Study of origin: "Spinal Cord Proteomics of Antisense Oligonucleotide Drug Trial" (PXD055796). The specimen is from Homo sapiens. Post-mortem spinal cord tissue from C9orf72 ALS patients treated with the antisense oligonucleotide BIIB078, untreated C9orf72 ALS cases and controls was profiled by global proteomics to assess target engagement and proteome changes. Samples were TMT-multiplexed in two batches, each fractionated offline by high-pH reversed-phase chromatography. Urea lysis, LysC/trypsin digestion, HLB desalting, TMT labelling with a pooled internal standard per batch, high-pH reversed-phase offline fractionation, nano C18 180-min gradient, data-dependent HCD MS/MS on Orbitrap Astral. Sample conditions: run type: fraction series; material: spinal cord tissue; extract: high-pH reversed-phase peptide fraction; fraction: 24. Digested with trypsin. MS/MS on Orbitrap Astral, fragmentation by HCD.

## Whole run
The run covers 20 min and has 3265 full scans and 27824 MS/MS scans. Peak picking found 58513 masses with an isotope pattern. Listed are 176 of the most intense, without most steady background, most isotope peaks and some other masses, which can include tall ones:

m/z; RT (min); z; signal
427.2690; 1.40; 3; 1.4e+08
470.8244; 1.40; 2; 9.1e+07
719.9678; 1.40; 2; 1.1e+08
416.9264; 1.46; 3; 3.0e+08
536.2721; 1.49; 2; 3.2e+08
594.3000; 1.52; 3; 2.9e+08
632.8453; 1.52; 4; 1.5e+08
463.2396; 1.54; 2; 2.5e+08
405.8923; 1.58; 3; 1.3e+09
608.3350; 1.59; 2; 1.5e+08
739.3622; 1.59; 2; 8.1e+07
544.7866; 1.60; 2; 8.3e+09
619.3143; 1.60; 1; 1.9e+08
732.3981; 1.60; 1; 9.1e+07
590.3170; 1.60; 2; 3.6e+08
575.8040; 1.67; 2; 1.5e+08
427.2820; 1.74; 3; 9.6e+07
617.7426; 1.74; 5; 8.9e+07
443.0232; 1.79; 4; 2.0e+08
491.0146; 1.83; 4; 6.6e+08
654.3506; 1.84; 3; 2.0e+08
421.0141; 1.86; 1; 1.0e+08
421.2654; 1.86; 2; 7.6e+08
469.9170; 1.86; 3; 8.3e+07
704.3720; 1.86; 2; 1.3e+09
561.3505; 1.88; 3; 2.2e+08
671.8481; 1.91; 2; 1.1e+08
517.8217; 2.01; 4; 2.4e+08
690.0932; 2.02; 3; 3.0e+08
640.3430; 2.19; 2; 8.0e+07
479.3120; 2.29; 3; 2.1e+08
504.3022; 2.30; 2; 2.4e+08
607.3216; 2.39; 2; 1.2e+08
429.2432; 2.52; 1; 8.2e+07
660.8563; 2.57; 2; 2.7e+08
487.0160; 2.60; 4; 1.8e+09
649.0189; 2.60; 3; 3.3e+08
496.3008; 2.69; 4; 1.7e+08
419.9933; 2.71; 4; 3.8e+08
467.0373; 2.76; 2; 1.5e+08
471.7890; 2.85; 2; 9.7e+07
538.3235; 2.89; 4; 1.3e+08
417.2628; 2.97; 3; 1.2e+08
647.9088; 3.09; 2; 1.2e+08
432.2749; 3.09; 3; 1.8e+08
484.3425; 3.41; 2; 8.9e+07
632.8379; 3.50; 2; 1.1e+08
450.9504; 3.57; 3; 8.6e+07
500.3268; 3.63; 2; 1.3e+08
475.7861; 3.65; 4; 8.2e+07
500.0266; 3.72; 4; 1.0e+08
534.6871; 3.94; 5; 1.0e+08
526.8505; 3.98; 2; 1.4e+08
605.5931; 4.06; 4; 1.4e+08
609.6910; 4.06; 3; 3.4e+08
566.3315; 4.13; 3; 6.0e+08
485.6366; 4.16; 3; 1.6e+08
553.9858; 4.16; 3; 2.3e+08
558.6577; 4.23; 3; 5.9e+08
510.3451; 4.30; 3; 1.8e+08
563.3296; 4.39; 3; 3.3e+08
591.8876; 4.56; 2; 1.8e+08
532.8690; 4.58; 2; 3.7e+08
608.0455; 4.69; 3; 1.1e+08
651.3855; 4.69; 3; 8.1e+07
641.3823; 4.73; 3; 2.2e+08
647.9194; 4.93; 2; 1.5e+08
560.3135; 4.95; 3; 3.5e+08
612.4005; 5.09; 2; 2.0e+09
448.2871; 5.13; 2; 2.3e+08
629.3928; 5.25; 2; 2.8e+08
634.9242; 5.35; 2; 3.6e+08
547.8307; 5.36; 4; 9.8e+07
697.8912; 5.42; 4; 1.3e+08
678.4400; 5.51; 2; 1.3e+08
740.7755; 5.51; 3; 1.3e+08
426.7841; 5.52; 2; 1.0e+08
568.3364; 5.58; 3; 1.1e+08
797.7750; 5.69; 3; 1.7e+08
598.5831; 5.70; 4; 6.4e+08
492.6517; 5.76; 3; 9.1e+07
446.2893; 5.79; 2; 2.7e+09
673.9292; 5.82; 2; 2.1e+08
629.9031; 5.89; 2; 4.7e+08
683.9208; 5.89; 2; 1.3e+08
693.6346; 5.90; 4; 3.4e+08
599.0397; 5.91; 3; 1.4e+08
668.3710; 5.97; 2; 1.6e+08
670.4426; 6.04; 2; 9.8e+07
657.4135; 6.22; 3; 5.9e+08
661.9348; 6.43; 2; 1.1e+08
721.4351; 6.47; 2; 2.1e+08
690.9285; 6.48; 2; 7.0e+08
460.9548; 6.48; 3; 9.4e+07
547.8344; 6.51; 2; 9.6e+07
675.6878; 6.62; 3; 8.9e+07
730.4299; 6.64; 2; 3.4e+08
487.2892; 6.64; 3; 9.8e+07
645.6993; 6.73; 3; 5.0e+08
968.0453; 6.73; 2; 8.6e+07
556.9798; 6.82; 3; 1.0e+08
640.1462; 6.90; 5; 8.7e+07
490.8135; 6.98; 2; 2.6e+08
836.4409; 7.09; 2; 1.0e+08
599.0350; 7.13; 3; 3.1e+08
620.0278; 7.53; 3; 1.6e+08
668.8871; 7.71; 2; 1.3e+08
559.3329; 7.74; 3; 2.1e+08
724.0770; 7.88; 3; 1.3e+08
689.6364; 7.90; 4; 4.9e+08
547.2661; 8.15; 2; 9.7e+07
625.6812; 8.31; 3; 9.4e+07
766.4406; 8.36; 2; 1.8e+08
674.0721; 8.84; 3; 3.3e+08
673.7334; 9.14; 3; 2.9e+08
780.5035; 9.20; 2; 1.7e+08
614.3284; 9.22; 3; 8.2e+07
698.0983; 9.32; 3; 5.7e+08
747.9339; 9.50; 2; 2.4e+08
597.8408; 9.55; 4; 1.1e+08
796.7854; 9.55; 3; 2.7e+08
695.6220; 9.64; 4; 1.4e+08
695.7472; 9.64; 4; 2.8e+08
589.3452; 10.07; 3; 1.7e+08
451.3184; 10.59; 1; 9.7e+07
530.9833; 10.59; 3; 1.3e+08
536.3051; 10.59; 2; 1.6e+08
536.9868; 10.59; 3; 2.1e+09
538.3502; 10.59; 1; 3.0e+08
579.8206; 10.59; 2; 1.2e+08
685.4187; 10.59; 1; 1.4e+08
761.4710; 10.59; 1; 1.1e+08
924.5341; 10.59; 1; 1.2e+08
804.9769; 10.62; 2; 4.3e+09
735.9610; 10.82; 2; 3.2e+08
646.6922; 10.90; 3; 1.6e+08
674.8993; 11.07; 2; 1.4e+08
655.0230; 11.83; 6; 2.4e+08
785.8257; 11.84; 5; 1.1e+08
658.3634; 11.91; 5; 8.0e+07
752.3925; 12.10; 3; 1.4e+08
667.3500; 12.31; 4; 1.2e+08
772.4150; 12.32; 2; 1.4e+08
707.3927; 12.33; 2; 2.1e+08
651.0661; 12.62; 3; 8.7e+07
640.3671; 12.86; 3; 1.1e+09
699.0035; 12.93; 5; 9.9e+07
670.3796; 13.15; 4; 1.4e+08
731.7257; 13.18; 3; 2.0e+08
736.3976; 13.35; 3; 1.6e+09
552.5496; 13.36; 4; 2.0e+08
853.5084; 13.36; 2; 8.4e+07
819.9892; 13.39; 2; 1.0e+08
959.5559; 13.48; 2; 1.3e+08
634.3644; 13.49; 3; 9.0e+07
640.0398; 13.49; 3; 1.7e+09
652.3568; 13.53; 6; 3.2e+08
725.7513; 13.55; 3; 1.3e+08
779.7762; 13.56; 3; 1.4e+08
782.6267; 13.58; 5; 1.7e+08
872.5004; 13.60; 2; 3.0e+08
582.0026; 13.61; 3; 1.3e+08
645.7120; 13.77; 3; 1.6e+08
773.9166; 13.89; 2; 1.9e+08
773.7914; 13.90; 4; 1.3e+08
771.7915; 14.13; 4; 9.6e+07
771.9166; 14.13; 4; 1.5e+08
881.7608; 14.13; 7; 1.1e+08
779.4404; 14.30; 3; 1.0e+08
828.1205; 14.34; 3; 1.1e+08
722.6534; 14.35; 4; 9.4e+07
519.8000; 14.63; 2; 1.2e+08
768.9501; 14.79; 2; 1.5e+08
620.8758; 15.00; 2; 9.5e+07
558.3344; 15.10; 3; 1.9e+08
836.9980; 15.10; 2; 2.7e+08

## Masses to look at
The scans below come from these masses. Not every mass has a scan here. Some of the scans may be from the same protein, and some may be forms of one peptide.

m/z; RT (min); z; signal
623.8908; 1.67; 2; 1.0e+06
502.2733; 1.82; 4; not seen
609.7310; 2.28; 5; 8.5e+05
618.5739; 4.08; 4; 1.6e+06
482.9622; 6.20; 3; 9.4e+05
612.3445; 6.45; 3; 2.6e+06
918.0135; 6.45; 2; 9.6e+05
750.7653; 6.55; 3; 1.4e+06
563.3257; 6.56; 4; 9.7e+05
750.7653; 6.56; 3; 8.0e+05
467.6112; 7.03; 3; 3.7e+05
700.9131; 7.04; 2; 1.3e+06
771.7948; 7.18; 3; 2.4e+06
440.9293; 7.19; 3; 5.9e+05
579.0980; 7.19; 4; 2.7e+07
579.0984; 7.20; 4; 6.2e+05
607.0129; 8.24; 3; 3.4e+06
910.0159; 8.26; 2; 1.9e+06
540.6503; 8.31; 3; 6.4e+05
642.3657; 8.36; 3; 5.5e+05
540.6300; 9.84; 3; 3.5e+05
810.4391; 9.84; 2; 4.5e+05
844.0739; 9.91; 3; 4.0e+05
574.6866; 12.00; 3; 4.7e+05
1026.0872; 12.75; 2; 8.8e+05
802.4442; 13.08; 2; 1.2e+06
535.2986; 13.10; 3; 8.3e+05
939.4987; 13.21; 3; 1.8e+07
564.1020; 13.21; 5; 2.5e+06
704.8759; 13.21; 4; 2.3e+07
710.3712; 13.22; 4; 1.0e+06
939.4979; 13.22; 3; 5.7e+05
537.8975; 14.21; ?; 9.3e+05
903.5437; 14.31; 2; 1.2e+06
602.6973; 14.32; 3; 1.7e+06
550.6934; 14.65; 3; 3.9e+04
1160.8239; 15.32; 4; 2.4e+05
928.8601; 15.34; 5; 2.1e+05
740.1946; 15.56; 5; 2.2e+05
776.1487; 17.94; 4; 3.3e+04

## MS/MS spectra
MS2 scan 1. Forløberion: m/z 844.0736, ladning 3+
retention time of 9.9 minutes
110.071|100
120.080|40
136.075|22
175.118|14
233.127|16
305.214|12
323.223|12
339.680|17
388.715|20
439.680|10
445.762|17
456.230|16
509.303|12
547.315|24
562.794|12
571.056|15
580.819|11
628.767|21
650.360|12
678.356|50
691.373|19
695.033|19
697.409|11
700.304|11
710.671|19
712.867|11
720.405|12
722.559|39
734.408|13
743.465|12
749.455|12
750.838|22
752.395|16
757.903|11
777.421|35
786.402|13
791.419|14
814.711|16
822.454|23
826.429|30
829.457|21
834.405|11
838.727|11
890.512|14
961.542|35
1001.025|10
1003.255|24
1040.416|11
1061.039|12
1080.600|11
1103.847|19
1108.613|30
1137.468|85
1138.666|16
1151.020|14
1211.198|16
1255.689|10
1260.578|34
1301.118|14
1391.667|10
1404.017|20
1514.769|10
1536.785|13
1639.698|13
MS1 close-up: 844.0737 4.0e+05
Ion assignments: 175.118 = y1 +R, 1040.416 = y10, 1137.468 = y11 +P, 1639.698 = y15, 547.315 = b2 +[TMTpro]-NQ, 678.356 = b3 +M, 777.421 = b4 +V, 890.512 = b5 +I, 961.542 = b6 +A, 1108.613 = b7 +F, 1255.689 = b8 +F, 700.304 = y8-NH3, 628.767 = y12-H2O²⁺, 650.360 = a3, 110.071 = imm(H), 120.080 = imm(F), 136.075 = imm(Y), 305.214 = tag ion
Top candidate: [TMTpro]-NQMVIAFFHPYC[Carbamidomethyl]NAGGGGER as its M+1 isotope
Confidence in the match: firm
Next best: none in contention
Source protein: GDP-Man:Man(3)GlcNAc(2)-PP-Dol alpha-1,2-mannosyltransferase (ALG11, Q2TAA5)

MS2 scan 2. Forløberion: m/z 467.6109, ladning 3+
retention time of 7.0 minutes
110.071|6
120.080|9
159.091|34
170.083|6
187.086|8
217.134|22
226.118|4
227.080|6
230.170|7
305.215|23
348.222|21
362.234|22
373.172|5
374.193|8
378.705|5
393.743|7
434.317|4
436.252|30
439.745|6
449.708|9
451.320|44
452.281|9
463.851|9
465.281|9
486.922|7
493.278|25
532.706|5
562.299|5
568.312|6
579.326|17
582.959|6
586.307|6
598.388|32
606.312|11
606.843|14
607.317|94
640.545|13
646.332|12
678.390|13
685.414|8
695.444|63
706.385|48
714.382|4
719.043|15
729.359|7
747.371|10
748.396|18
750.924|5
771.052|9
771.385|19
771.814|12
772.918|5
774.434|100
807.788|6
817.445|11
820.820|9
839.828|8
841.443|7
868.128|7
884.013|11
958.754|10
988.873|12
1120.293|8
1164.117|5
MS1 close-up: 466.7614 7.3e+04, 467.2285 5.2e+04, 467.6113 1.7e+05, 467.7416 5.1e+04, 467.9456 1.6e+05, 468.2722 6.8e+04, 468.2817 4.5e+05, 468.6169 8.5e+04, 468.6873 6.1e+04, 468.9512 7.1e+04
Ion assignments: 451.320 = y1 +K[TMTpro], 598.388 = y2 +F, 695.444 = y3 +P, 348.222 = y3²⁺, 362.234 = b1 +[TMTpro]-G, 493.278 = b2 +M, 607.317 = b3 +N, 706.385 = b4 +V, 465.281 = a2, 579.326 = a3, 678.390 = a4, 120.080 = imm(F), 305.215 = tag ion
Top candidate: [TMTpro]-GMNVPFK[TMTpro]
Confidence in the match: firm
Next best: none in contention
Source protein: Ragulator complex protein LAMTOR4 (LAMTOR4, Q0VGL1)

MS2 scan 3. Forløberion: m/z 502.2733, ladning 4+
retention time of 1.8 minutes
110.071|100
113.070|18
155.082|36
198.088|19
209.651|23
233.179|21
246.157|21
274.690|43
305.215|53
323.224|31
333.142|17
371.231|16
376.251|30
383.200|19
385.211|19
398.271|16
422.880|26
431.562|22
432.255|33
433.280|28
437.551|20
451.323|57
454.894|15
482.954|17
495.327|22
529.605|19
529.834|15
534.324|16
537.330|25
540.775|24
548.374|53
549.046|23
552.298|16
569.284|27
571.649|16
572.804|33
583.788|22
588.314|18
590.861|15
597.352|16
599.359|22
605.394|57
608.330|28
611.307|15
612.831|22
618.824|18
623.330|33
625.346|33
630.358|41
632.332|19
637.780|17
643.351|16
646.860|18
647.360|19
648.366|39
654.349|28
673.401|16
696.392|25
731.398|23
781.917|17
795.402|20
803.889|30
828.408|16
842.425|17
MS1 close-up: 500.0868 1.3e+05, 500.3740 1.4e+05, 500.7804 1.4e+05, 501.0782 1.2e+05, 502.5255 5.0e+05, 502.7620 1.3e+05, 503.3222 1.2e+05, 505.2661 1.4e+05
Ion assignments: no assignments
Top candidate: no confident match

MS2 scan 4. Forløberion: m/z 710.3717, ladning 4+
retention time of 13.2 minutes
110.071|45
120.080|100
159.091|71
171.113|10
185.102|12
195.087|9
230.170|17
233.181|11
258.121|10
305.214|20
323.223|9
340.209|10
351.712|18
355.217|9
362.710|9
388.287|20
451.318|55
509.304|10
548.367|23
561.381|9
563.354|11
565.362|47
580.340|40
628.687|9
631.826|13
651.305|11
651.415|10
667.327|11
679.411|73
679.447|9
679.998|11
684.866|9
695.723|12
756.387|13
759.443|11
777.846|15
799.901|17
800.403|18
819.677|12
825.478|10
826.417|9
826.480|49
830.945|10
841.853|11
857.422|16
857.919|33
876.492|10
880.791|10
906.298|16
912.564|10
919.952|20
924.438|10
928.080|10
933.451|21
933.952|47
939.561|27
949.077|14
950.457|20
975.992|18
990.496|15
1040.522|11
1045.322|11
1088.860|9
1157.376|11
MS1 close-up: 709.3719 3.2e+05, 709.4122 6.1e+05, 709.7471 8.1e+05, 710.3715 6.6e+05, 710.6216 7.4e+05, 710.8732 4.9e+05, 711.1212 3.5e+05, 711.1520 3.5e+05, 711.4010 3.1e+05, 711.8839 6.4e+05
Ion assignments: 451.318 = y1 +K[TMTpro], 565.362 = y2 +N, 351.712 = y3²⁺ +H, 759.443 = y4 +G, 756.387 = y12²⁺, 799.901 = y13²⁺ +S, 857.422 = y14²⁺ +D, 950.457 = y15²⁺ +W, 509.304 = b2 +[TMTpro]-FG, 580.340 = b3 +A, 679.411 = b4 +V, 826.480 = b5 +F, 939.561 = b6 +L, 651.415 = a4, 171.113 = int(AV), 195.087 = int(GH), 110.071 = imm(H), 120.080 = imm(F), 159.091 = imm(W), 305.214 = tag ion, 800.403 = y13²⁺ isotope, 857.919 = y14²⁺ isotope
Top candidate: [TMTpro]-FGAVFLWDSGSSVGEITGHNK[TMTpro] + a sodium ion in place of a proton (+21.982 Da) (site open)
Confidence in the match: good
Next best: none in contention
Source protein: WD repeat-containing protein 1 (WDR1, O75083)

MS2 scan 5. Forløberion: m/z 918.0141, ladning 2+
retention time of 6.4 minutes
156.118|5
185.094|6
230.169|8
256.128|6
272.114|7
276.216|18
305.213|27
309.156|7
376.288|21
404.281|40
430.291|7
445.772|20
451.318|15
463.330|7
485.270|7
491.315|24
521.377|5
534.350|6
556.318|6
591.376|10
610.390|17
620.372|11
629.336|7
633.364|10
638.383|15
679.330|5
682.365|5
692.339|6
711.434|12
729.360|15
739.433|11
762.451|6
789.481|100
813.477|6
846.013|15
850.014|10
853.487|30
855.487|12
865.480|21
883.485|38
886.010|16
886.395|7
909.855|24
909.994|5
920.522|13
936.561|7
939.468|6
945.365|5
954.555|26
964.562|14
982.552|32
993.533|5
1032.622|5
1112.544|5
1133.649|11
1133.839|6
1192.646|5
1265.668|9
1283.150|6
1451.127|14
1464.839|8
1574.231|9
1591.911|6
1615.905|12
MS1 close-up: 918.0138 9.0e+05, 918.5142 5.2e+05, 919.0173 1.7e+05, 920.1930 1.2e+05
Ion assignments: 451.318 = y1 +K[TMTpro], 853.487 = y5, 404.281 = b1 +[TMTpro]-V, 491.315 = b2 +S, 638.383 = b3 +F, 739.433 = b4 +T, 883.485 = b6 +GS, 982.552 = b7 +V, 591.376 = y3-CH4SO, 789.481 = y5-CH4SO, 1133.649 = y9-CH4SO, 620.372 = b3-H2O, 865.480 = b6-H2O, 376.288 = a1, 610.390 = a3, 711.434 = a4, 855.487 = a6, 954.555 = a7, 256.128 = int(PTG), 305.213 = tag ion
Top candidate: [TMTpro]-VSFTGSVPTGM[Oxidation]K[TMTpro]
Confidence in the match: firm
Next best: none in contention
Source protein: 4-trimethylaminobutyraldehyde dehydrogenase (ALDH9A1, P49189)

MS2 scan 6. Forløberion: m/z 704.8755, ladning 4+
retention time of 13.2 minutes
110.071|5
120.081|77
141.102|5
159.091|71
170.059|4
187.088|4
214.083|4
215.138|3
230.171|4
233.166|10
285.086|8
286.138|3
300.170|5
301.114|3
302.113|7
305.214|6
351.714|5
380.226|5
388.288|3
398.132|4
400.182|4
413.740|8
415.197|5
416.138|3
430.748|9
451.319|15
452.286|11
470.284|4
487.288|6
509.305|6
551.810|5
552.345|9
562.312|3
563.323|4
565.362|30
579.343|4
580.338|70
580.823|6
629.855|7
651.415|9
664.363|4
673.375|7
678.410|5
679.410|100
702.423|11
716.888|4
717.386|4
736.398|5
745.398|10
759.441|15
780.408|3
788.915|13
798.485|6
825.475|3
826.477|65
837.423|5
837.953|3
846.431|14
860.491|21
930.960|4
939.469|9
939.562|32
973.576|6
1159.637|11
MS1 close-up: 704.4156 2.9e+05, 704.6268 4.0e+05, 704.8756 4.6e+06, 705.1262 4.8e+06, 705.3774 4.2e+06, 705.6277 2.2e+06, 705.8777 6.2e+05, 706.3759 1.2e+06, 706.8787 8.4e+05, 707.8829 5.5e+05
Relative to scan 4, this peptide measures about 21.98 Da lighter. The peaks in common include that scan's b3, b4, b5, b6, y1, y2, y3²⁺ and y4. Shifted by that mass, divided by the ion's charge: scan 4's y12²⁺ to 745.398, y13²⁺ to 788.915, y14²⁺ to 846.431, y15²⁺ to 939.469.
Ion assignments: 451.319 = y1 +K[TMTpro], 565.362 = y2 +N, 702.423 = y3 +H, 351.714 = y3²⁺, 759.441 = y4 +G, 380.226 = y4²⁺, 860.491 = y5 +T, 430.748 = y5²⁺, 973.576 = y6 +I, 487.288 = y6²⁺, 551.810 = y7²⁺ +E, 1159.637 = y8 +G, 629.855 = y9²⁺ +V, 673.375 = y10²⁺ +S, 716.888 = y11²⁺ +S, 745.398 = y12²⁺ +G, 788.915 = y13²⁺ +S, 846.431 = y14²⁺ +D, 939.469 = y15²⁺ +W, 452.286 = b1 +[TMTpro]-F, 509.305 = b2 +G, 580.338 = b3 +A, 679.410 = b4 +V, 826.477 = b5 +F, 939.562 = b6 +L, 664.363 = y10-H2O²⁺, 736.398 = y12-H2O²⁺, 780.408 = y13-NH3²⁺, 837.423 = y14-H2O²⁺, 930.960 = y15-NH3²⁺, 552.345 = a3, 651.415 = a4, 798.485 = a5, 215.138 = int(IT), 286.138 = int(VGE), 300.170 = int(LW), 302.113 = int(WD), 415.197 = int(LWD), 110.071 = imm(H), 120.081 = imm(F), 159.091 = imm(W), 305.214 = tag ion, 717.386 = y11²⁺ isotope
Top candidate: [TMTpro]-FGAVFLWDSGSSVGEITGHNK[TMTpro]
Confidence in the match: firm
Next best: none in contention
Source protein: WD repeat-containing protein 1 (WDR1, O75083)

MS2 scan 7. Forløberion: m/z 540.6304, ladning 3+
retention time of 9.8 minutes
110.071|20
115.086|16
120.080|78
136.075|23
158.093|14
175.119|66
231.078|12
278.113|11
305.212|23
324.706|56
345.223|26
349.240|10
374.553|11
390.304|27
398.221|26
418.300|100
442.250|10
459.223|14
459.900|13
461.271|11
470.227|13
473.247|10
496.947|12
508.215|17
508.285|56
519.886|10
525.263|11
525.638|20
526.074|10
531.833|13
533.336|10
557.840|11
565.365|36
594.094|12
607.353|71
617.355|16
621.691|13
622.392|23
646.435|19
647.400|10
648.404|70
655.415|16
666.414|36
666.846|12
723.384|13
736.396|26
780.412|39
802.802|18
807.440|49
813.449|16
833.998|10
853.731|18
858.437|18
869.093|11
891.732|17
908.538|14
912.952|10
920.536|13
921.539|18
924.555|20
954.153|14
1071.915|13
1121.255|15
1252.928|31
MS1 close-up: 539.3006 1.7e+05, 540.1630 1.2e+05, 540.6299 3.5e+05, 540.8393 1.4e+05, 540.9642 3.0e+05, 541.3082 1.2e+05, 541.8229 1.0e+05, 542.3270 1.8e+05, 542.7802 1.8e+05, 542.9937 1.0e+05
Ion assignments: 175.119 = y1 +R, 345.223 = y3 +GI, 508.285 = y4 +Y, 607.353 = y5 +V, 736.396 = y6 +E, 807.440 = y7 +A, 418.300 = b1 +[TMTpro]-I, 565.365 = b2 +F, 666.414 = b3 +T, 813.449 = b4 +M[Oxidation], 158.093 = y1-NH3, 648.404 = b3-H2O, 390.304 = a1, 120.080 = imm(F), 136.075 = imm(Y), 305.212 = tag ion
Top candidate: [TMTpro]-IFTM[Oxidation]AEVYGIR
Confidence in the match: firm
Next best: none in contention
Source protein: Importin-9 (IPO9, Q96P70)

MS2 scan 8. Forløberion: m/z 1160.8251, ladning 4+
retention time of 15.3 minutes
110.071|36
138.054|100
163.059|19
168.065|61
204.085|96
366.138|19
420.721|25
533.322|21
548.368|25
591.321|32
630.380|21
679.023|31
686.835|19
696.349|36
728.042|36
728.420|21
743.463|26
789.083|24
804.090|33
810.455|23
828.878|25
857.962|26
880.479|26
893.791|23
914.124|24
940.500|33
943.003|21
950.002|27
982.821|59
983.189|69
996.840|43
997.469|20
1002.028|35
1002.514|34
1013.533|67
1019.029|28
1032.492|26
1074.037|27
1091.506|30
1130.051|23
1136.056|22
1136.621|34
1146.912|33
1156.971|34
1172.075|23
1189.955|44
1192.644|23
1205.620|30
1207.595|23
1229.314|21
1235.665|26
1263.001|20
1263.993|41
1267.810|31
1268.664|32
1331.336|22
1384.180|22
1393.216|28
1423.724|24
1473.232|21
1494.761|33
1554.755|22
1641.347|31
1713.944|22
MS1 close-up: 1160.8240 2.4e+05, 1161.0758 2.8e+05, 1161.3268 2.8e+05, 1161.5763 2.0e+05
Ion assignments: 728.420 = y3 +NYK[TMTpro], 1192.644 = y7, 1002.028 = y14²⁺, 533.322 = b2 +[TMTpro]-DL, 630.380 = b3 +P, 743.463 = b4 +I, 1235.665 = b8, 1713.944 = b12, 679.023 = b15³⁺ +PSH, 728.042 = b16³⁺ +F, 940.500 = b14-H2O²⁺, 138.054 = HexNAc fragment, 168.065 = HexNAc-2H2O, 204.085 = HexNAc, 366.138 = HexHexNAc, 1002.514 = Y2⁴⁺, 1268.664 = Y1³⁺, 696.349 = int(PSHFLN), 110.071 = imm(H)
Top candidate: [TMTpro]-DLPIMFDVLIHDPSHFLNYSTINYK[TMTpro] carrying about 1038 Da of N-glycan of unsettled composition, taking the precursor as the M+1 isotope peak
Confidence in the match: good
Next best: none in contention
Source protein: Transmembrane glycoprotein NMB (GPNMB, Q14956)

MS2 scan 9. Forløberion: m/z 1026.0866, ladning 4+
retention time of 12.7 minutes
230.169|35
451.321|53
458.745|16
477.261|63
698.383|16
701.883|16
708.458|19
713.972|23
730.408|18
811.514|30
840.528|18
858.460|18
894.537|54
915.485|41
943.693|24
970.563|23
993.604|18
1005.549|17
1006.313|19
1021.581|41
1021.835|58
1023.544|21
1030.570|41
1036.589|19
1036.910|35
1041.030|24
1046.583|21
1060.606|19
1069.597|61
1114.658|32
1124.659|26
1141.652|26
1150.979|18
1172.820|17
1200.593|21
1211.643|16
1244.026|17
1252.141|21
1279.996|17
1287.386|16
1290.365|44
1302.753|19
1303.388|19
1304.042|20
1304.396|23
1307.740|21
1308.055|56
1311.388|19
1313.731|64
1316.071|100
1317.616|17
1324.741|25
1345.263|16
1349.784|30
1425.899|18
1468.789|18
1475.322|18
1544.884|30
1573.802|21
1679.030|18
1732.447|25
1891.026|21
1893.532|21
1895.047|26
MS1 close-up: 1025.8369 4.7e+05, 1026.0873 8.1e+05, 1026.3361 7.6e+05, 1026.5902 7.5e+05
Ion assignments: 451.321 = y1 +K[TMTpro], 708.458 = y4 +GSI, 894.537 = y5 +W, 993.604 = y6 +V, 1425.899 = y7 +K[TMTpro], 811.514 = y9²⁺ +PV, 1679.030 = y10 +G, 1349.784 = y16²⁺, 477.261 = b2 +[TMTpro]-GD, 730.408 = b5 +GPV, 858.460 = b6 +Q, 915.485 = b7 +G, 1141.652 = b9 +II, 1046.583 = b14²⁺, 1211.643 = b17²⁺ +ESN, 1036.589 = b21³⁺, 1069.597 = b22³⁺ +V, 1021.581 = precursor-NH3⁴⁺, 1021.835 = precursor-NH3⁴⁺ isotope
Top candidate: [TMTpro]-GDGPVQGIINFEQK[TMTpro]ESNGPVK[TMTpro]VWGSIK[TMTpro] as its M+1 isotope
Confidence in the match: firm
Next best: none in contention
Source protein: Superoxide dismutase [Cu-Zn] (SOD1, P00441)

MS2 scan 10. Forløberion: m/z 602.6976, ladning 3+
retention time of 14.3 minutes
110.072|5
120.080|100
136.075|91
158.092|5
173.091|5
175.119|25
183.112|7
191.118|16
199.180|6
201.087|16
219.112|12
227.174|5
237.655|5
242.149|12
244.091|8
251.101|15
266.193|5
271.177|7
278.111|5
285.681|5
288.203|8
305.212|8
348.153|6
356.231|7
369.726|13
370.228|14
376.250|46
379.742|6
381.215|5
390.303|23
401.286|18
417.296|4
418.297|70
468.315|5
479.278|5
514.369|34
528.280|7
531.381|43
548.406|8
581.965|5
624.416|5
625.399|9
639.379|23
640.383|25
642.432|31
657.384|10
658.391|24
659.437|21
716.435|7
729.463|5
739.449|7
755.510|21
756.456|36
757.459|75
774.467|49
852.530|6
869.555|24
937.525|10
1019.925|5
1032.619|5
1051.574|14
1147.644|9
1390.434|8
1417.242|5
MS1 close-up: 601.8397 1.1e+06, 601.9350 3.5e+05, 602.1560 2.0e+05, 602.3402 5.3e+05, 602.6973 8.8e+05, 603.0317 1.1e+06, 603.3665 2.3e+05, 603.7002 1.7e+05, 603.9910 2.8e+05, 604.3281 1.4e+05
Ion assignments: 175.119 = y1 +R, 288.203 = y2 +L, 401.286 = y3 +L, 514.369 = y4 +I, 642.432 = y5 +Q, 755.510 = y6 +L, 869.555 = y7 +N, 1032.619 = y8 +Y, 1147.644 = y9 +D, 418.297 = b1 +[TMTpro]-I, 531.381 = b2 +L, 659.437 = b3 +Q, 774.467 = b4 +D, 937.525 = b5 +Y, 1051.574 = b6 +N, 158.092 = y1-NH3, 271.177 = y2-NH3, 625.399 = y5-NH3, 852.530 = y7-NH3, 756.456 = b4-H2O, 390.303 = a1, 199.180 = int(IL-CO), 227.174 = int(IL), 242.149 = int(LQ), 244.091 = int(QD), 278.111 = int(YN), 468.315 = int(LQIL), 136.075 = imm(Y), 305.212 = tag ion
Top candidate: [TMTpro]-ILQDYNLQILLR
Confidence in the match: firm
Next best: none in contention
Source protein: Vacuolar protein sorting-associated protein 41 homolog (VPS41, P49754)

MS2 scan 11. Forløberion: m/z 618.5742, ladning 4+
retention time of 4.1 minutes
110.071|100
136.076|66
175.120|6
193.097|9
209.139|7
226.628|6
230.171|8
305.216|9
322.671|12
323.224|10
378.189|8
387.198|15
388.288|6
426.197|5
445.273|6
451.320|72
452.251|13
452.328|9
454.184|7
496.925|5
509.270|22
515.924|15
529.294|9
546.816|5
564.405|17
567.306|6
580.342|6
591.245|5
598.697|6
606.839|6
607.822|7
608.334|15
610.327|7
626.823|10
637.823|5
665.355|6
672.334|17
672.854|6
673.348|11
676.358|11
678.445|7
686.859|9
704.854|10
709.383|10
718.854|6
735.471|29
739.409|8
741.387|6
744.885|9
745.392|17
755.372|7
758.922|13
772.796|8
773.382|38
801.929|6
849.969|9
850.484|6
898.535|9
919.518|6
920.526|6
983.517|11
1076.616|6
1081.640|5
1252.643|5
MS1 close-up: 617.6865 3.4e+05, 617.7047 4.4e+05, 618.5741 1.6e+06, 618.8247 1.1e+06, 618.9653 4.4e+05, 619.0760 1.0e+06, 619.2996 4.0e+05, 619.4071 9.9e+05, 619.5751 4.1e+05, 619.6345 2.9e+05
Ion assignments: 451.320 = y1 +K[TMTpro], 564.405 = y2 +I, 678.445 = y3 +N, 735.471 = y4 +G, 898.535 = y5 +Y, 1252.643 = y8 +GC[Carbamidomethyl]H, 626.823 = y8²⁺, 676.358 = y9²⁺ +V, 744.885 = y10²⁺ +H, 496.925 = y10³⁺, 452.251 = b1 +[TMTpro]-M[Oxidation], 509.270 = b2 +G, 672.334 = b3 +Y, 773.382 = b4 +T, 983.517 = b6 +PL, 610.327 = b8²⁺ +HV, 718.854 = b10²⁺ +GC[Carbamidomethyl], 445.273 = b2-CH4SO, 608.334 = b3-CH4SO, 709.383 = b4-CH4SO, 755.372 = b4-H2O, 919.518 = b6-CH4SO, 745.392 = a4, 454.184 = int(HVGC[Carbamidomethyl]), 110.071 = imm(H), 136.076 = imm(Y), 305.216 = tag ion, 920.526 = b6-CH4SO isotope
Top candidate: [TMTpro]-M[Oxidation]GYTPLHVGC[Carbamidomethyl]HYGNIK[TMTpro]
Confidence in the match: firm
Next best: none in contention
Source protein: Ankyrin-3 (ANK3, Q12955)

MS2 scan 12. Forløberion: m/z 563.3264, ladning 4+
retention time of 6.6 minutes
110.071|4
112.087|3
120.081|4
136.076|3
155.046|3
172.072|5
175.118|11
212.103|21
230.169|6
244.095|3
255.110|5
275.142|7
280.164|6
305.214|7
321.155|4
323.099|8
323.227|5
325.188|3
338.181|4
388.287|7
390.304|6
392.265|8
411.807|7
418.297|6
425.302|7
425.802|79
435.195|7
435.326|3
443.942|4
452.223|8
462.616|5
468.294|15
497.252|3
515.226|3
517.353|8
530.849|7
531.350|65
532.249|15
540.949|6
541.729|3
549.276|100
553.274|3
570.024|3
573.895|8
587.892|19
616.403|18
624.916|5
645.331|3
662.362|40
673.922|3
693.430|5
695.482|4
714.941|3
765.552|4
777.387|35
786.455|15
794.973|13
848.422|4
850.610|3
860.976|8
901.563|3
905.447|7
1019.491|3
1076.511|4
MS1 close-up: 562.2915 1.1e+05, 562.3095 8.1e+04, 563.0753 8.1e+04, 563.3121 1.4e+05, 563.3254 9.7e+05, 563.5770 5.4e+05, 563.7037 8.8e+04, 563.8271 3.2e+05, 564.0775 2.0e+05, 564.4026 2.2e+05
Ion assignments: 175.118 = y1 +R, 338.181 = y2 +Y, 452.223 = y3 +N, 549.276 = y4 +P, 275.142 = y4²⁺, 662.362 = y5 +L, 777.387 = y6 +D, 848.422 = y7 +A, 905.447 = y8 +G, 1019.491 = y9 +N, 1076.511 = y10 +G, 418.297 = b1 +[TMTpro]-L, 425.802 = b2²⁺ +K[TMTpro], 531.350 = b4²⁺ +PN, 587.892 = b5²⁺ +L, 616.403 = b6²⁺ +G, 794.973 = b10²⁺, 321.155 = y2-NH3, 435.195 = y3-NH3, 532.249 = y4-NH3, 645.331 = y5-NH3, 693.430 = b8-NH3²⁺, 786.455 = b10-NH3²⁺, 390.304 = a1, 172.072 = int(GN), 212.103 = int(PN), 244.095 = int(GAD), 325.188 = int(PNL), 553.274 = int(PNLGNG), 112.087 = imm(R-NH3), 136.076 = imm(Y), 305.214 = tag ion
Top candidate: [TMTpro]-LK[TMTpro]PNLGNGADLPNYR
Confidence in the match: firm
Next best: none in contention
Source protein: Nuclear migration protein nudC (NUDC, Q9Y266)

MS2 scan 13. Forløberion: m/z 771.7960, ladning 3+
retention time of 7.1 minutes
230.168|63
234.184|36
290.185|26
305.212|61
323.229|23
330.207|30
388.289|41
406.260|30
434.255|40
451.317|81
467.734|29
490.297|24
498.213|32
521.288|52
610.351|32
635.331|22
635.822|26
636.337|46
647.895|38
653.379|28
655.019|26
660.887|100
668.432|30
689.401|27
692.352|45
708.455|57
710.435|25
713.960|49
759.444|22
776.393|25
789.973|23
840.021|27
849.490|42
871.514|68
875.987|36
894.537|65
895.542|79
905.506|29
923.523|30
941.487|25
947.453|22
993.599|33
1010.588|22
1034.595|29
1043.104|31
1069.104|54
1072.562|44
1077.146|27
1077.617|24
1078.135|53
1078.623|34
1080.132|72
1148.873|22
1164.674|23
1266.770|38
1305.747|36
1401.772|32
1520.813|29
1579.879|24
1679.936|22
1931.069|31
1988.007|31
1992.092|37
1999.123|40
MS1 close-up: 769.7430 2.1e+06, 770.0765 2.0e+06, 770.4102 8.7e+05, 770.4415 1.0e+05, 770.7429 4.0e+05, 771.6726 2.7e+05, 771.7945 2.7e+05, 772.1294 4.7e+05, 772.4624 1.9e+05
Ion assignments: 451.317 = y1 +K[TMTpro], 708.455 = y4 +GSI, 894.537 = y5 +W, 993.599 = y6 +V, 840.021 = y10²⁺, 434.255 = b1 +[TMTpro]-E, 521.288 = b2 +S, 635.331 = b3 +N, 692.352 = b4 +G, 660.887 = b7²⁺ +PVK[TMTpro], 710.435 = b8²⁺ +V, 923.523 = b12-NH3²⁺, 406.260 = a1, 305.212 = tag ion
Top candidate: [TMTpro]-ESNGPVK[TMTpro]VWGSIK[TMTpro]
Confidence in the match: firm
Next best: none in contention
Source protein: Superoxide dismutase [Cu-Zn] (SOD1, P00441)

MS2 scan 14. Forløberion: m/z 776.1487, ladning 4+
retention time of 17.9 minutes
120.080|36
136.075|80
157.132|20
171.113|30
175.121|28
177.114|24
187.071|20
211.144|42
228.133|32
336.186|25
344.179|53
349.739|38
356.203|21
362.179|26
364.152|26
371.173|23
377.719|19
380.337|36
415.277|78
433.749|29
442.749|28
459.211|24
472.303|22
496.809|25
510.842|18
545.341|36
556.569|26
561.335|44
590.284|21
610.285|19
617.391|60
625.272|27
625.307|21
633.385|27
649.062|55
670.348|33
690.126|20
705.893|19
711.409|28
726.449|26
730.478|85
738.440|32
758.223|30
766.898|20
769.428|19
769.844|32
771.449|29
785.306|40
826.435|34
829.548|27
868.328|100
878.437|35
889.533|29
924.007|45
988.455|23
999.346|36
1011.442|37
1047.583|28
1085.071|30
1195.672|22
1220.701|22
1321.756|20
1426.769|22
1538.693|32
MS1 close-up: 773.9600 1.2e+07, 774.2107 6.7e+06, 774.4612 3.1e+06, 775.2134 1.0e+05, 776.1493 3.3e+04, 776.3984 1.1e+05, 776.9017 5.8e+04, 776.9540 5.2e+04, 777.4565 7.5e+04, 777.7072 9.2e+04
Ion assignments: 175.121 = y1 +R, 625.272 = y5, 785.306 = y6 +C[Carbamidomethyl], 1538.693 = y13, 769.844 = y13²⁺, 617.391 = b4, 730.478 = b5 +I, 829.548 = b6 +V, 362.179 = y3-NH3, 344.179 = int(ITE), 371.173 = int(PIC[Carbamidomethyl]), 459.211 = int(TEID), 120.080 = imm(F), 136.075 = imm(Y)
Top candidate: [TMTpro]-ALGAIVYITEIDPIC[Carbamidomethyl]ALQAC[Carbamidomethyl]MDGFR
Confidence in the match: good
Next best: none in contention
Source protein: S-adenosylhomocysteine hydrolase-like protein 1 (AHCYL1, O43865)

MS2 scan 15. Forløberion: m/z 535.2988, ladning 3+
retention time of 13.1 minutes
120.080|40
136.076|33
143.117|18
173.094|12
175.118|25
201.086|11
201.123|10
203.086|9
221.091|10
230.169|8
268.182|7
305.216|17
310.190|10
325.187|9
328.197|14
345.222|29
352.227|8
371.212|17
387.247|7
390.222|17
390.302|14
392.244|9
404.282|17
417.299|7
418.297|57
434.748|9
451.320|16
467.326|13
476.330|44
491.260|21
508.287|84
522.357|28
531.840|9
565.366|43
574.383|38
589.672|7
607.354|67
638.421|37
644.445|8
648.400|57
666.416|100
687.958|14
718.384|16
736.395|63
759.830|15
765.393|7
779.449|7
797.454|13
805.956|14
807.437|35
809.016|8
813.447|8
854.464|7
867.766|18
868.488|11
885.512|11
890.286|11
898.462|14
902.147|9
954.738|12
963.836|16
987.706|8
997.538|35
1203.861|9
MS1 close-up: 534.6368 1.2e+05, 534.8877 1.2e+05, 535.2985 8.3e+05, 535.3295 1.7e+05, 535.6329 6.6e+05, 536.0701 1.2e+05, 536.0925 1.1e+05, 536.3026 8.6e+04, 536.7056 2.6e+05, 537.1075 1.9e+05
Against scan 7, this peptide measures about 15.99 Da lighter. Shared peaks include that scan's b2, b3, y1, y3, y4, y5, y6 and y7. Shifted by that mass: that scan's b4 to 797.454.
Ion assignments: 175.118 = y1 +R, 345.222 = y3 +GI, 508.287 = y4 +Y, 607.354 = y5 +V, 736.395 = y6 +E, 807.437 = y7 +A, 418.297 = b1 +[TMTpro]-I, 565.366 = b2 +F, 666.416 = b3 +T, 797.454 = b4 +M, 868.488 = b5 +A, 997.538 = b6 +E, 328.197 = y3-NH3, 491.260 = y4-NH3, 718.384 = y6-H2O, 648.400 = b3-H2O, 779.449 = b4-H2O, 390.302 = a1, 638.421 = a3, 201.086 = int(AE), 203.086 = int(MA), 221.091 = int(YG), 120.080 = imm(F), 136.076 = imm(Y), 305.216 = tag ion
Top candidate: [TMTpro]-IFTMAEVYGIR
Confidence in the match: firm
Next best: none in contention
Source protein: Importin-9 (IPO9, Q96P70)

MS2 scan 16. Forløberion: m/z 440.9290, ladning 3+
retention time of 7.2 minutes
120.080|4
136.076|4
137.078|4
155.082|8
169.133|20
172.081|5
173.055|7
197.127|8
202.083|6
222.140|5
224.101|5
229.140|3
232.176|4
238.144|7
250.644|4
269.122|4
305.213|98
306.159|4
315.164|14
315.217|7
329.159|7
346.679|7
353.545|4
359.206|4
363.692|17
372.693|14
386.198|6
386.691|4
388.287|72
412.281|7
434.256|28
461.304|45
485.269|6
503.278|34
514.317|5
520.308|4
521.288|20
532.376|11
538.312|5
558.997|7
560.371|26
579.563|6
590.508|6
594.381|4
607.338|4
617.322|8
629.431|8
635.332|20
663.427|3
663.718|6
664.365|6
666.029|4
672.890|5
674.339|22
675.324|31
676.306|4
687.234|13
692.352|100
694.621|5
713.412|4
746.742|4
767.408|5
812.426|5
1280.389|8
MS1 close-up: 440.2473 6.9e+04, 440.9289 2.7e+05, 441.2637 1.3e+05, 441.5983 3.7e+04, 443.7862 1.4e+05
Ion assignments: no assignments
Top candidate: no peptide assigned

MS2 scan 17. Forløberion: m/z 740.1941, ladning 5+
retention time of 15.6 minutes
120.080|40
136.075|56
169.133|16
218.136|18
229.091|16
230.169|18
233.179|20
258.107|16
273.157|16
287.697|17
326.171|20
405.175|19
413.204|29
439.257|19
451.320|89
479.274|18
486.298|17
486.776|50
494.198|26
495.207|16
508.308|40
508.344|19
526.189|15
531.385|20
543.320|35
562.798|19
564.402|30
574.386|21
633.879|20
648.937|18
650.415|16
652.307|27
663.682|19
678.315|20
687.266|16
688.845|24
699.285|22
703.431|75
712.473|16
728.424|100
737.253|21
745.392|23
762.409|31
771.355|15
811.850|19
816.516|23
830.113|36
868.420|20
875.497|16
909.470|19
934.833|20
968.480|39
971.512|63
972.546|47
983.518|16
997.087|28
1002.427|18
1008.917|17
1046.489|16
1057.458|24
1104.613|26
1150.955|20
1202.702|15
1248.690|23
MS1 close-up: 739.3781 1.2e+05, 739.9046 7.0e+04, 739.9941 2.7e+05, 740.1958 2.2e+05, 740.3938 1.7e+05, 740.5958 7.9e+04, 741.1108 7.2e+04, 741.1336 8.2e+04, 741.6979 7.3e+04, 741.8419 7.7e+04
Ion assignments: 451.320 = y1 +K[TMTpro], 728.424 = y4 +GGY, 875.497 = y5 +F, 972.546 = y6 +P, 486.776 = y6²⁺, 543.320 = y7²⁺ +L, 574.386 = b3 +[TMTpro]-VVA, 703.431 = b4 +E, 816.516 = b5 +L, 326.171 = int(PVE), 413.204 = int(SPVE), 439.257 = int(PVEL), 120.080 = imm(F), 136.075 = imm(Y)
Top candidate: [TMTpro]-VVAELQAGTC[Carbamidomethyl]FINNYNVSPVELPFGGYK[TMTpro] as its M+2 isotope
Confidence in the match: good
Next best: none in contention
Source protein: 4-trimethylaminobutyraldehyde dehydrogenase (ALDH9A1, P49189)

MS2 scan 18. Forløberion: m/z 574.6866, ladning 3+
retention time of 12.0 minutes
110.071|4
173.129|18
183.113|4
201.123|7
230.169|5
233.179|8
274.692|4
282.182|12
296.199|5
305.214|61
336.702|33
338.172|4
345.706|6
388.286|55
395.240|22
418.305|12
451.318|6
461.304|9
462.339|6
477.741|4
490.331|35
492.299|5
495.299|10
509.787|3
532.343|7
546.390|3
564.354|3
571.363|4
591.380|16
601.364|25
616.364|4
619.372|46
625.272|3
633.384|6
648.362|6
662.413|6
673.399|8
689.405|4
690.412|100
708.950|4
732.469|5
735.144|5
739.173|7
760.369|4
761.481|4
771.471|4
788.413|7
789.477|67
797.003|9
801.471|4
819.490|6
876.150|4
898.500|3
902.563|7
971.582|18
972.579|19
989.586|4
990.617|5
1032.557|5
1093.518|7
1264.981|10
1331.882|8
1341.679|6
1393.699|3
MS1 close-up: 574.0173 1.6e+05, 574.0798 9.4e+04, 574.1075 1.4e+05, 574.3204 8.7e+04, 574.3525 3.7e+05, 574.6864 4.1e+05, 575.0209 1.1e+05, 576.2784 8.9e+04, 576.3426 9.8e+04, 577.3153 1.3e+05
Ion assignments: no assignments
Top candidate: no peptide assigned

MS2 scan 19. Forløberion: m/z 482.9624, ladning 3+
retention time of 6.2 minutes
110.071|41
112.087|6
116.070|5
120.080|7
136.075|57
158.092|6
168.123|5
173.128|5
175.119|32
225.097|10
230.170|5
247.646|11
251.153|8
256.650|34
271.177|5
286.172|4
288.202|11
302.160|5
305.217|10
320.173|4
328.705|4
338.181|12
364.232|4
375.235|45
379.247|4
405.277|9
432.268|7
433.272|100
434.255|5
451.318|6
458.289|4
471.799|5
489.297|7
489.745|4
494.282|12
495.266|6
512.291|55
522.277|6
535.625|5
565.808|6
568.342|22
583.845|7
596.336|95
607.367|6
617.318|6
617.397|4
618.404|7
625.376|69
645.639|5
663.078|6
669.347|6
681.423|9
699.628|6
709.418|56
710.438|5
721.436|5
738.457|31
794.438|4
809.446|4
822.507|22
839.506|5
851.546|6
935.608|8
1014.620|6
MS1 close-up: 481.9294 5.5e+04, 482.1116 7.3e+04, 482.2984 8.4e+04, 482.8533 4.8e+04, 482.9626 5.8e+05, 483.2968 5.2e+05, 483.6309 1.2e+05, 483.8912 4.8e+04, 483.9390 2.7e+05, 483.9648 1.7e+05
Ion assignments: 175.119 = y1 +R, 288.202 = y2 +L, 375.235 = y3 +S, 512.291 = y4 +H, 256.650 = y4²⁺, 625.376 = y5 +L, 738.457 = y6 +L, 851.546 = y7 +L, 1014.620 = y8 +Y, 433.272 = b1 +[TMTpro]-Q, 596.336 = b2 +Y, 709.418 = b3 +L, 822.507 = b4 +L, 158.092 = y1-NH3, 271.177 = y2-NH3, 494.282 = y4-H2O, 495.266 = y4-NH3, 247.646 = y4-H2O²⁺, 607.367 = y5-H2O, 721.436 = y6-NH3, 405.277 = a1, 568.342 = a2, 681.423 = a3, 225.097 = int(HS), 320.173 = int(LHS-H2O), 338.181 = int(LHS), 364.232 = int(LLH), 110.071 = imm(H), 112.087 = imm(R-NH3), 136.075 = imm(Y)
Top candidate: [TMTpro]-QYLLLHSLR
Confidence in the match: firm
Next best: none in contention
Source protein: Cullin-associated NEDD8-dissociated protein 2 (CAND2, O75155)

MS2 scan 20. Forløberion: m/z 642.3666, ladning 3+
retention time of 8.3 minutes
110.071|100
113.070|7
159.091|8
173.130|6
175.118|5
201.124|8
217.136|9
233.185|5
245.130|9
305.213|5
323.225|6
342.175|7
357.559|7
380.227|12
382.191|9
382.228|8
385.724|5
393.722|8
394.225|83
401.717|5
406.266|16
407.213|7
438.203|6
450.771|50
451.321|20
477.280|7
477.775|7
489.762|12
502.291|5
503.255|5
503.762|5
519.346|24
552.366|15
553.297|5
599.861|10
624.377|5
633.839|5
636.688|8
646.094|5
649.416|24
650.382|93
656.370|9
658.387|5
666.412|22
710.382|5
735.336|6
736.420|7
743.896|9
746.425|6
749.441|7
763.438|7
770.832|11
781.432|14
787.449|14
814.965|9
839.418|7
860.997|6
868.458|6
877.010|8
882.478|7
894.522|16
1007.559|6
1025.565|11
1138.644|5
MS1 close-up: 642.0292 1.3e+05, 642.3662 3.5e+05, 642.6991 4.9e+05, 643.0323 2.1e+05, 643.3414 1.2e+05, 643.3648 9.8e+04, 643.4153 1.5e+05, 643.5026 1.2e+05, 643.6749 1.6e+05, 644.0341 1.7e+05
Ion assignments: 451.321 = y1 +K[TMTpro], 552.366 = y2 +T, 666.412 = y3 +N, 781.432 = y4 +N[Deamidated], 894.522 = y5 +I, 1025.565 = y6 +M, 1138.644 = y7 +L, 406.266 = b1 +[TMTpro]-T, 519.346 = b2 +I, 650.382 = b3 +M, 787.449 = b4 +H, 394.225 = b4²⁺, 450.771 = b5²⁺ +L, 763.438 = y4-H2O, 1007.559 = y6-H2O, 636.688 = precursor-NH3³⁺, 217.136 = int(IM-CO), 245.130 = int(IM), 382.191 = int(IMH), 110.071 = imm(H), 305.213 = tag ion
Top candidate: [TMTpro]-TIMHLMIN[Deamidated]NTK[TMTpro]
Confidence in the match: firm
Next best: none in contention
Source protein: Dynamin-2 (DNM2, P50570) (or a close relative)

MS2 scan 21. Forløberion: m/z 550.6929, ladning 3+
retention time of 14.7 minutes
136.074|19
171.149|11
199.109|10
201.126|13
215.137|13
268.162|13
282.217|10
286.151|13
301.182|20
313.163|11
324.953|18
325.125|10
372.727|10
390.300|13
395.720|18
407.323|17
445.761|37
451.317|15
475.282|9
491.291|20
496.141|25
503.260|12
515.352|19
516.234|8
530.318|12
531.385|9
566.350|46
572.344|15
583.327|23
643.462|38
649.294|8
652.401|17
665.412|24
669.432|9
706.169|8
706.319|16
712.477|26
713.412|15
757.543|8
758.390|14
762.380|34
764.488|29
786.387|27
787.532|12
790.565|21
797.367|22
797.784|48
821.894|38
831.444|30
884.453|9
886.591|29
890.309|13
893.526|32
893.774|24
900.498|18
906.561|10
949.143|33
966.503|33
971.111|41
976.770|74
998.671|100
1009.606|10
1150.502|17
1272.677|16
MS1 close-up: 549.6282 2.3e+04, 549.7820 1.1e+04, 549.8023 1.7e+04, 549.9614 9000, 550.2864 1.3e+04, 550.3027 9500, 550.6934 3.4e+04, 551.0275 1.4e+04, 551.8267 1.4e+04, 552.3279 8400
Ion assignments: 451.317 = y1 +K[TMTpro], 566.350 = y2 +D, 665.412 = y3 +V, 764.488 = y4 +V, 893.526 = y5 +E, 531.385 = b2 +[TMTpro]-LL, 757.543 = b4 +LL, 886.591 = b5 +E, 390.300 = a1
Top candidate: [TMTpro]-LLLLEVVDK[TMTpro]
Confidence in the match: good
Next best: none in contention
Source protein: KICSTOR complex protein SZT2 (SZT2, Q5T011)

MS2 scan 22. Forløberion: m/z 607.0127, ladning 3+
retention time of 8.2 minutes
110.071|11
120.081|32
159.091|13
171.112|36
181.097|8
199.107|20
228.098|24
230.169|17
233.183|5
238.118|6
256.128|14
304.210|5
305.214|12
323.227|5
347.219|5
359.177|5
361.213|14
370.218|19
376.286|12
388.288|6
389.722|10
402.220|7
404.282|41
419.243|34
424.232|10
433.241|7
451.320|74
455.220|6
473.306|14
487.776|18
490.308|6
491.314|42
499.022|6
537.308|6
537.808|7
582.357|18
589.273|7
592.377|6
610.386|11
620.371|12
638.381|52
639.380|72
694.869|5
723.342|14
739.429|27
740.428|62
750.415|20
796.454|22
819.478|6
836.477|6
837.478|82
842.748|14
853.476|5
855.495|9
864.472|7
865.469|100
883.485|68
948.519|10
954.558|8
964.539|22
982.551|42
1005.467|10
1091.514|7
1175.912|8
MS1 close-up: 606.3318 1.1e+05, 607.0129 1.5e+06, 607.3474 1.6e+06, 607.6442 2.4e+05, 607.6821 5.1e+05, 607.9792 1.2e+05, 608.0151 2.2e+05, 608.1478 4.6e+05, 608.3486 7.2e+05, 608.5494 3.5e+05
Against scan 5, the neutral mass is about 16.00 Da lighter. Shared peaks include scan 5's b1, b2, b3, b4, b6, b7 and y1. Moved by the same mass: scan 5's y5 to 837.478.
Ion assignments: 451.320 = y1 +K[TMTpro], 582.357 = y2 +M, 639.380 = y3 +G, 740.428 = y4 +T, 837.478 = y5 +P, 419.243 = y5²⁺, 404.282 = b1 +[TMTpro]-V, 491.314 = b2 +S, 638.381 = b3 +F, 739.429 = b4 +T, 796.454 = b5 +G, 883.485 = b6 +S, 982.551 = b7 +V, 819.478 = y5-H2O, 473.306 = b2-H2O, 620.371 = b3-H2O, 865.469 = b6-H2O, 964.539 = b7-H2O, 376.286 = a1, 610.386 = a3, 954.558 = a7, 171.112 = int(PT-CO), 181.097 = int(PT-H2O), 199.107 = int(PT), 238.118 = int(PTG-H2O), 256.128 = int(PTG), 120.081 = imm(F), 305.214 = tag ion
Top candidate: [TMTpro]-VSFTGSVPTGMK[TMTpro]
Confidence in the match: firm
Next best: none in contention
Source protein: 4-trimethylaminobutyraldehyde dehydrogenase (ALDH9A1, P49189)

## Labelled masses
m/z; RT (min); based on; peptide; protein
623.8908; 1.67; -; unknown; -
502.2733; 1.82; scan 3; unknown; -
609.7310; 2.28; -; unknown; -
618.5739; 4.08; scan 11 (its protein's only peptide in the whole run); [TMTpro]-M[Oxidation]GYTPLHVGC[Carbamidomethyl]HYGNIK[TMTpro]; ANK3 (rests on one peptide)
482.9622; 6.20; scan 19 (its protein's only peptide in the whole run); [TMTpro]-QYLLLHSLR; CAND2 (rests on one peptide)
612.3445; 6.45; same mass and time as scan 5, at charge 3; [TMTpro]-VSFTGSVPTGM[Oxidation]K[TMTpro]; ALDH9A1
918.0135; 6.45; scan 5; [TMTpro]-VSFTGSVPTGM[Oxidation]K[TMTpro]; ALDH9A1
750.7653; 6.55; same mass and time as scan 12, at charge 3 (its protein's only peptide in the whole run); [TMTpro]-LK[TMTpro]PNLGNGADLPNYR; NUDC (rests on one peptide)
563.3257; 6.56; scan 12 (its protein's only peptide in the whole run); [TMTpro]-LK[TMTpro]PNLGNGADLPNYR; NUDC (rests on one peptide)
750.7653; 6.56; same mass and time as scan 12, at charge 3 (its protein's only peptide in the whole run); [TMTpro]-LK[TMTpro]PNLGNGADLPNYR; NUDC (rests on one peptide)
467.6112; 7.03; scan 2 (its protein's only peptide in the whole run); [TMTpro]-GMNVPFK[TMTpro]; LAMTOR4 (rests on one peptide)
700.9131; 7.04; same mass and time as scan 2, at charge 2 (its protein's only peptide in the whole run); [TMTpro]-GMNVPFK[TMTpro]; LAMTOR4 (rests on one peptide)
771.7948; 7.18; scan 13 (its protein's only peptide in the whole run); [TMTpro]-ESNGPVK[TMTpro]VWGSIK[TMTpro]; SOD1 (rests on one peptide)
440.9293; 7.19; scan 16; unknown; -
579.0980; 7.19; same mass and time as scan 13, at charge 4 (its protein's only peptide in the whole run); [TMTpro]-ESNGPVK[TMTpro]VWGSIK[TMTpro]; SOD1 (rests on one peptide)
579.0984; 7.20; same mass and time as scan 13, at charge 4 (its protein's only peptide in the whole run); [TMTpro]-ESNGPVK[TMTpro]VWGSIK[TMTpro]; SOD1 (rests on one peptide)
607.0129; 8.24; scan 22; [TMTpro]-VSFTGSVPTGMK[TMTpro]; ALDH9A1
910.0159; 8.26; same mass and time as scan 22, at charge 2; [TMTpro]-VSFTGSVPTGMK[TMTpro]; ALDH9A1
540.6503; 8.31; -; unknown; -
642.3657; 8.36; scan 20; [TMTpro]-TIMHLMIN[Deamidated]NTK[TMTpro]; DNM2 (or a close relative)
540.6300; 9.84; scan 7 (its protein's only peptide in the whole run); [TMTpro]-IFTM[Oxidation]AEVYGIR; IPO9 (rests on one peptide)
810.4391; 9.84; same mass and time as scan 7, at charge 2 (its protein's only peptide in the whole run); [TMTpro]-IFTM[Oxidation]AEVYGIR; IPO9 (rests on one peptide)
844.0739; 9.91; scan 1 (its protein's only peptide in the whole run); [TMTpro]-NQMVIAFFHPYC[Carbamidomethyl]NAGGGGER as its M+1 isotope; ALG11 (rests on one peptide)
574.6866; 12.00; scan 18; unknown; -
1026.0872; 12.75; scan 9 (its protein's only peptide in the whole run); [TMTpro]-GDGPVQGIINFEQK[TMTpro]ESNGPVK[TMTpro]VWGSIK[TMTpro] as its M+1 isotope; SOD1 (rests on one peptide)
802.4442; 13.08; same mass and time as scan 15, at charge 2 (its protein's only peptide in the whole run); [TMTpro]-IFTMAEVYGIR; IPO9 (rests on one peptide)
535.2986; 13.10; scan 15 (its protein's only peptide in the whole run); [TMTpro]-IFTMAEVYGIR; IPO9 (rests on one peptide)
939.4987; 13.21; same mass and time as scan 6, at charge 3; [TMTpro]-FGAVFLWDSGSSVGEITGHNK[TMTpro]; WDR1
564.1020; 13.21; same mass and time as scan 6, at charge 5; [TMTpro]-FGAVFLWDSGSSVGEITGHNK[TMTpro]; WDR1
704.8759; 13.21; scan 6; [TMTpro]-FGAVFLWDSGSSVGEITGHNK[TMTpro]; WDR1
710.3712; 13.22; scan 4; [TMTpro]-FGAVFLWDSGSSVGEITGHNK[TMTpro] plus a sodium ion in place of a proton (+21.982 Da), site not determined; WDR1
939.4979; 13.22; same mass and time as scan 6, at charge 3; [TMTpro]-FGAVFLWDSGSSVGEITGHNK[TMTpro]; WDR1
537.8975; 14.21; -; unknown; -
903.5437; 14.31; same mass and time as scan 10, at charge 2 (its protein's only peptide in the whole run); [TMTpro]-ILQDYNLQILLR; VPS41 (rests on one peptide)
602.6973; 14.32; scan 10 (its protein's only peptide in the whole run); [TMTpro]-ILQDYNLQILLR; VPS41 (rests on one peptide)
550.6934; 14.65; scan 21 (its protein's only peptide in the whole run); [TMTpro]-LLLLEVVDK[TMTpro]; SZT2 (rests on one peptide)
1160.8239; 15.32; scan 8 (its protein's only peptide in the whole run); [TMTpro]-DLPIMFDVLIHDPSHFLNYSTINYK[TMTpro] with an N-glycan of about 1038 Da, composition not settled, taking the precursor as the M+1 isotope peak; GPNMB (rests on one peptide)
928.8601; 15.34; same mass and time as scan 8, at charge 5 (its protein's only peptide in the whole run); [TMTpro]-DLPIMFDVLIHDPSHFLNYSTINYK[TMTpro] carrying about 1038 Da of N-glycan of unsettled composition, taking the precursor as the M+1 isotope peak; GPNMB (rests on one peptide)
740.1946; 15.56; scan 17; [TMTpro]-VVAELQAGTC[Carbamidomethyl]FINNYNVSPVELPFGGYK[TMTpro] as its M+2 isotope; ALDH9A1
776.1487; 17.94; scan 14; [TMTpro]-ALGAIVYITEIDPIC[Carbamidomethyl]ALQAC[Carbamidomethyl]MDGFR; AHCYL1

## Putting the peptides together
- Scans 5, 17 and 22: 2 peptides of 4-trimethylaminobutyraldehyde dehydrogenase (ALDH9A1, P49189). These scans cover residues 228-239 and 434-461 of its 494 residues.
- Scans 9 and 13: 2 peptides of Superoxide dismutase [Cu-Zn] (SOD1, P00441). These scans cover residues 11-37 of its 154 residues.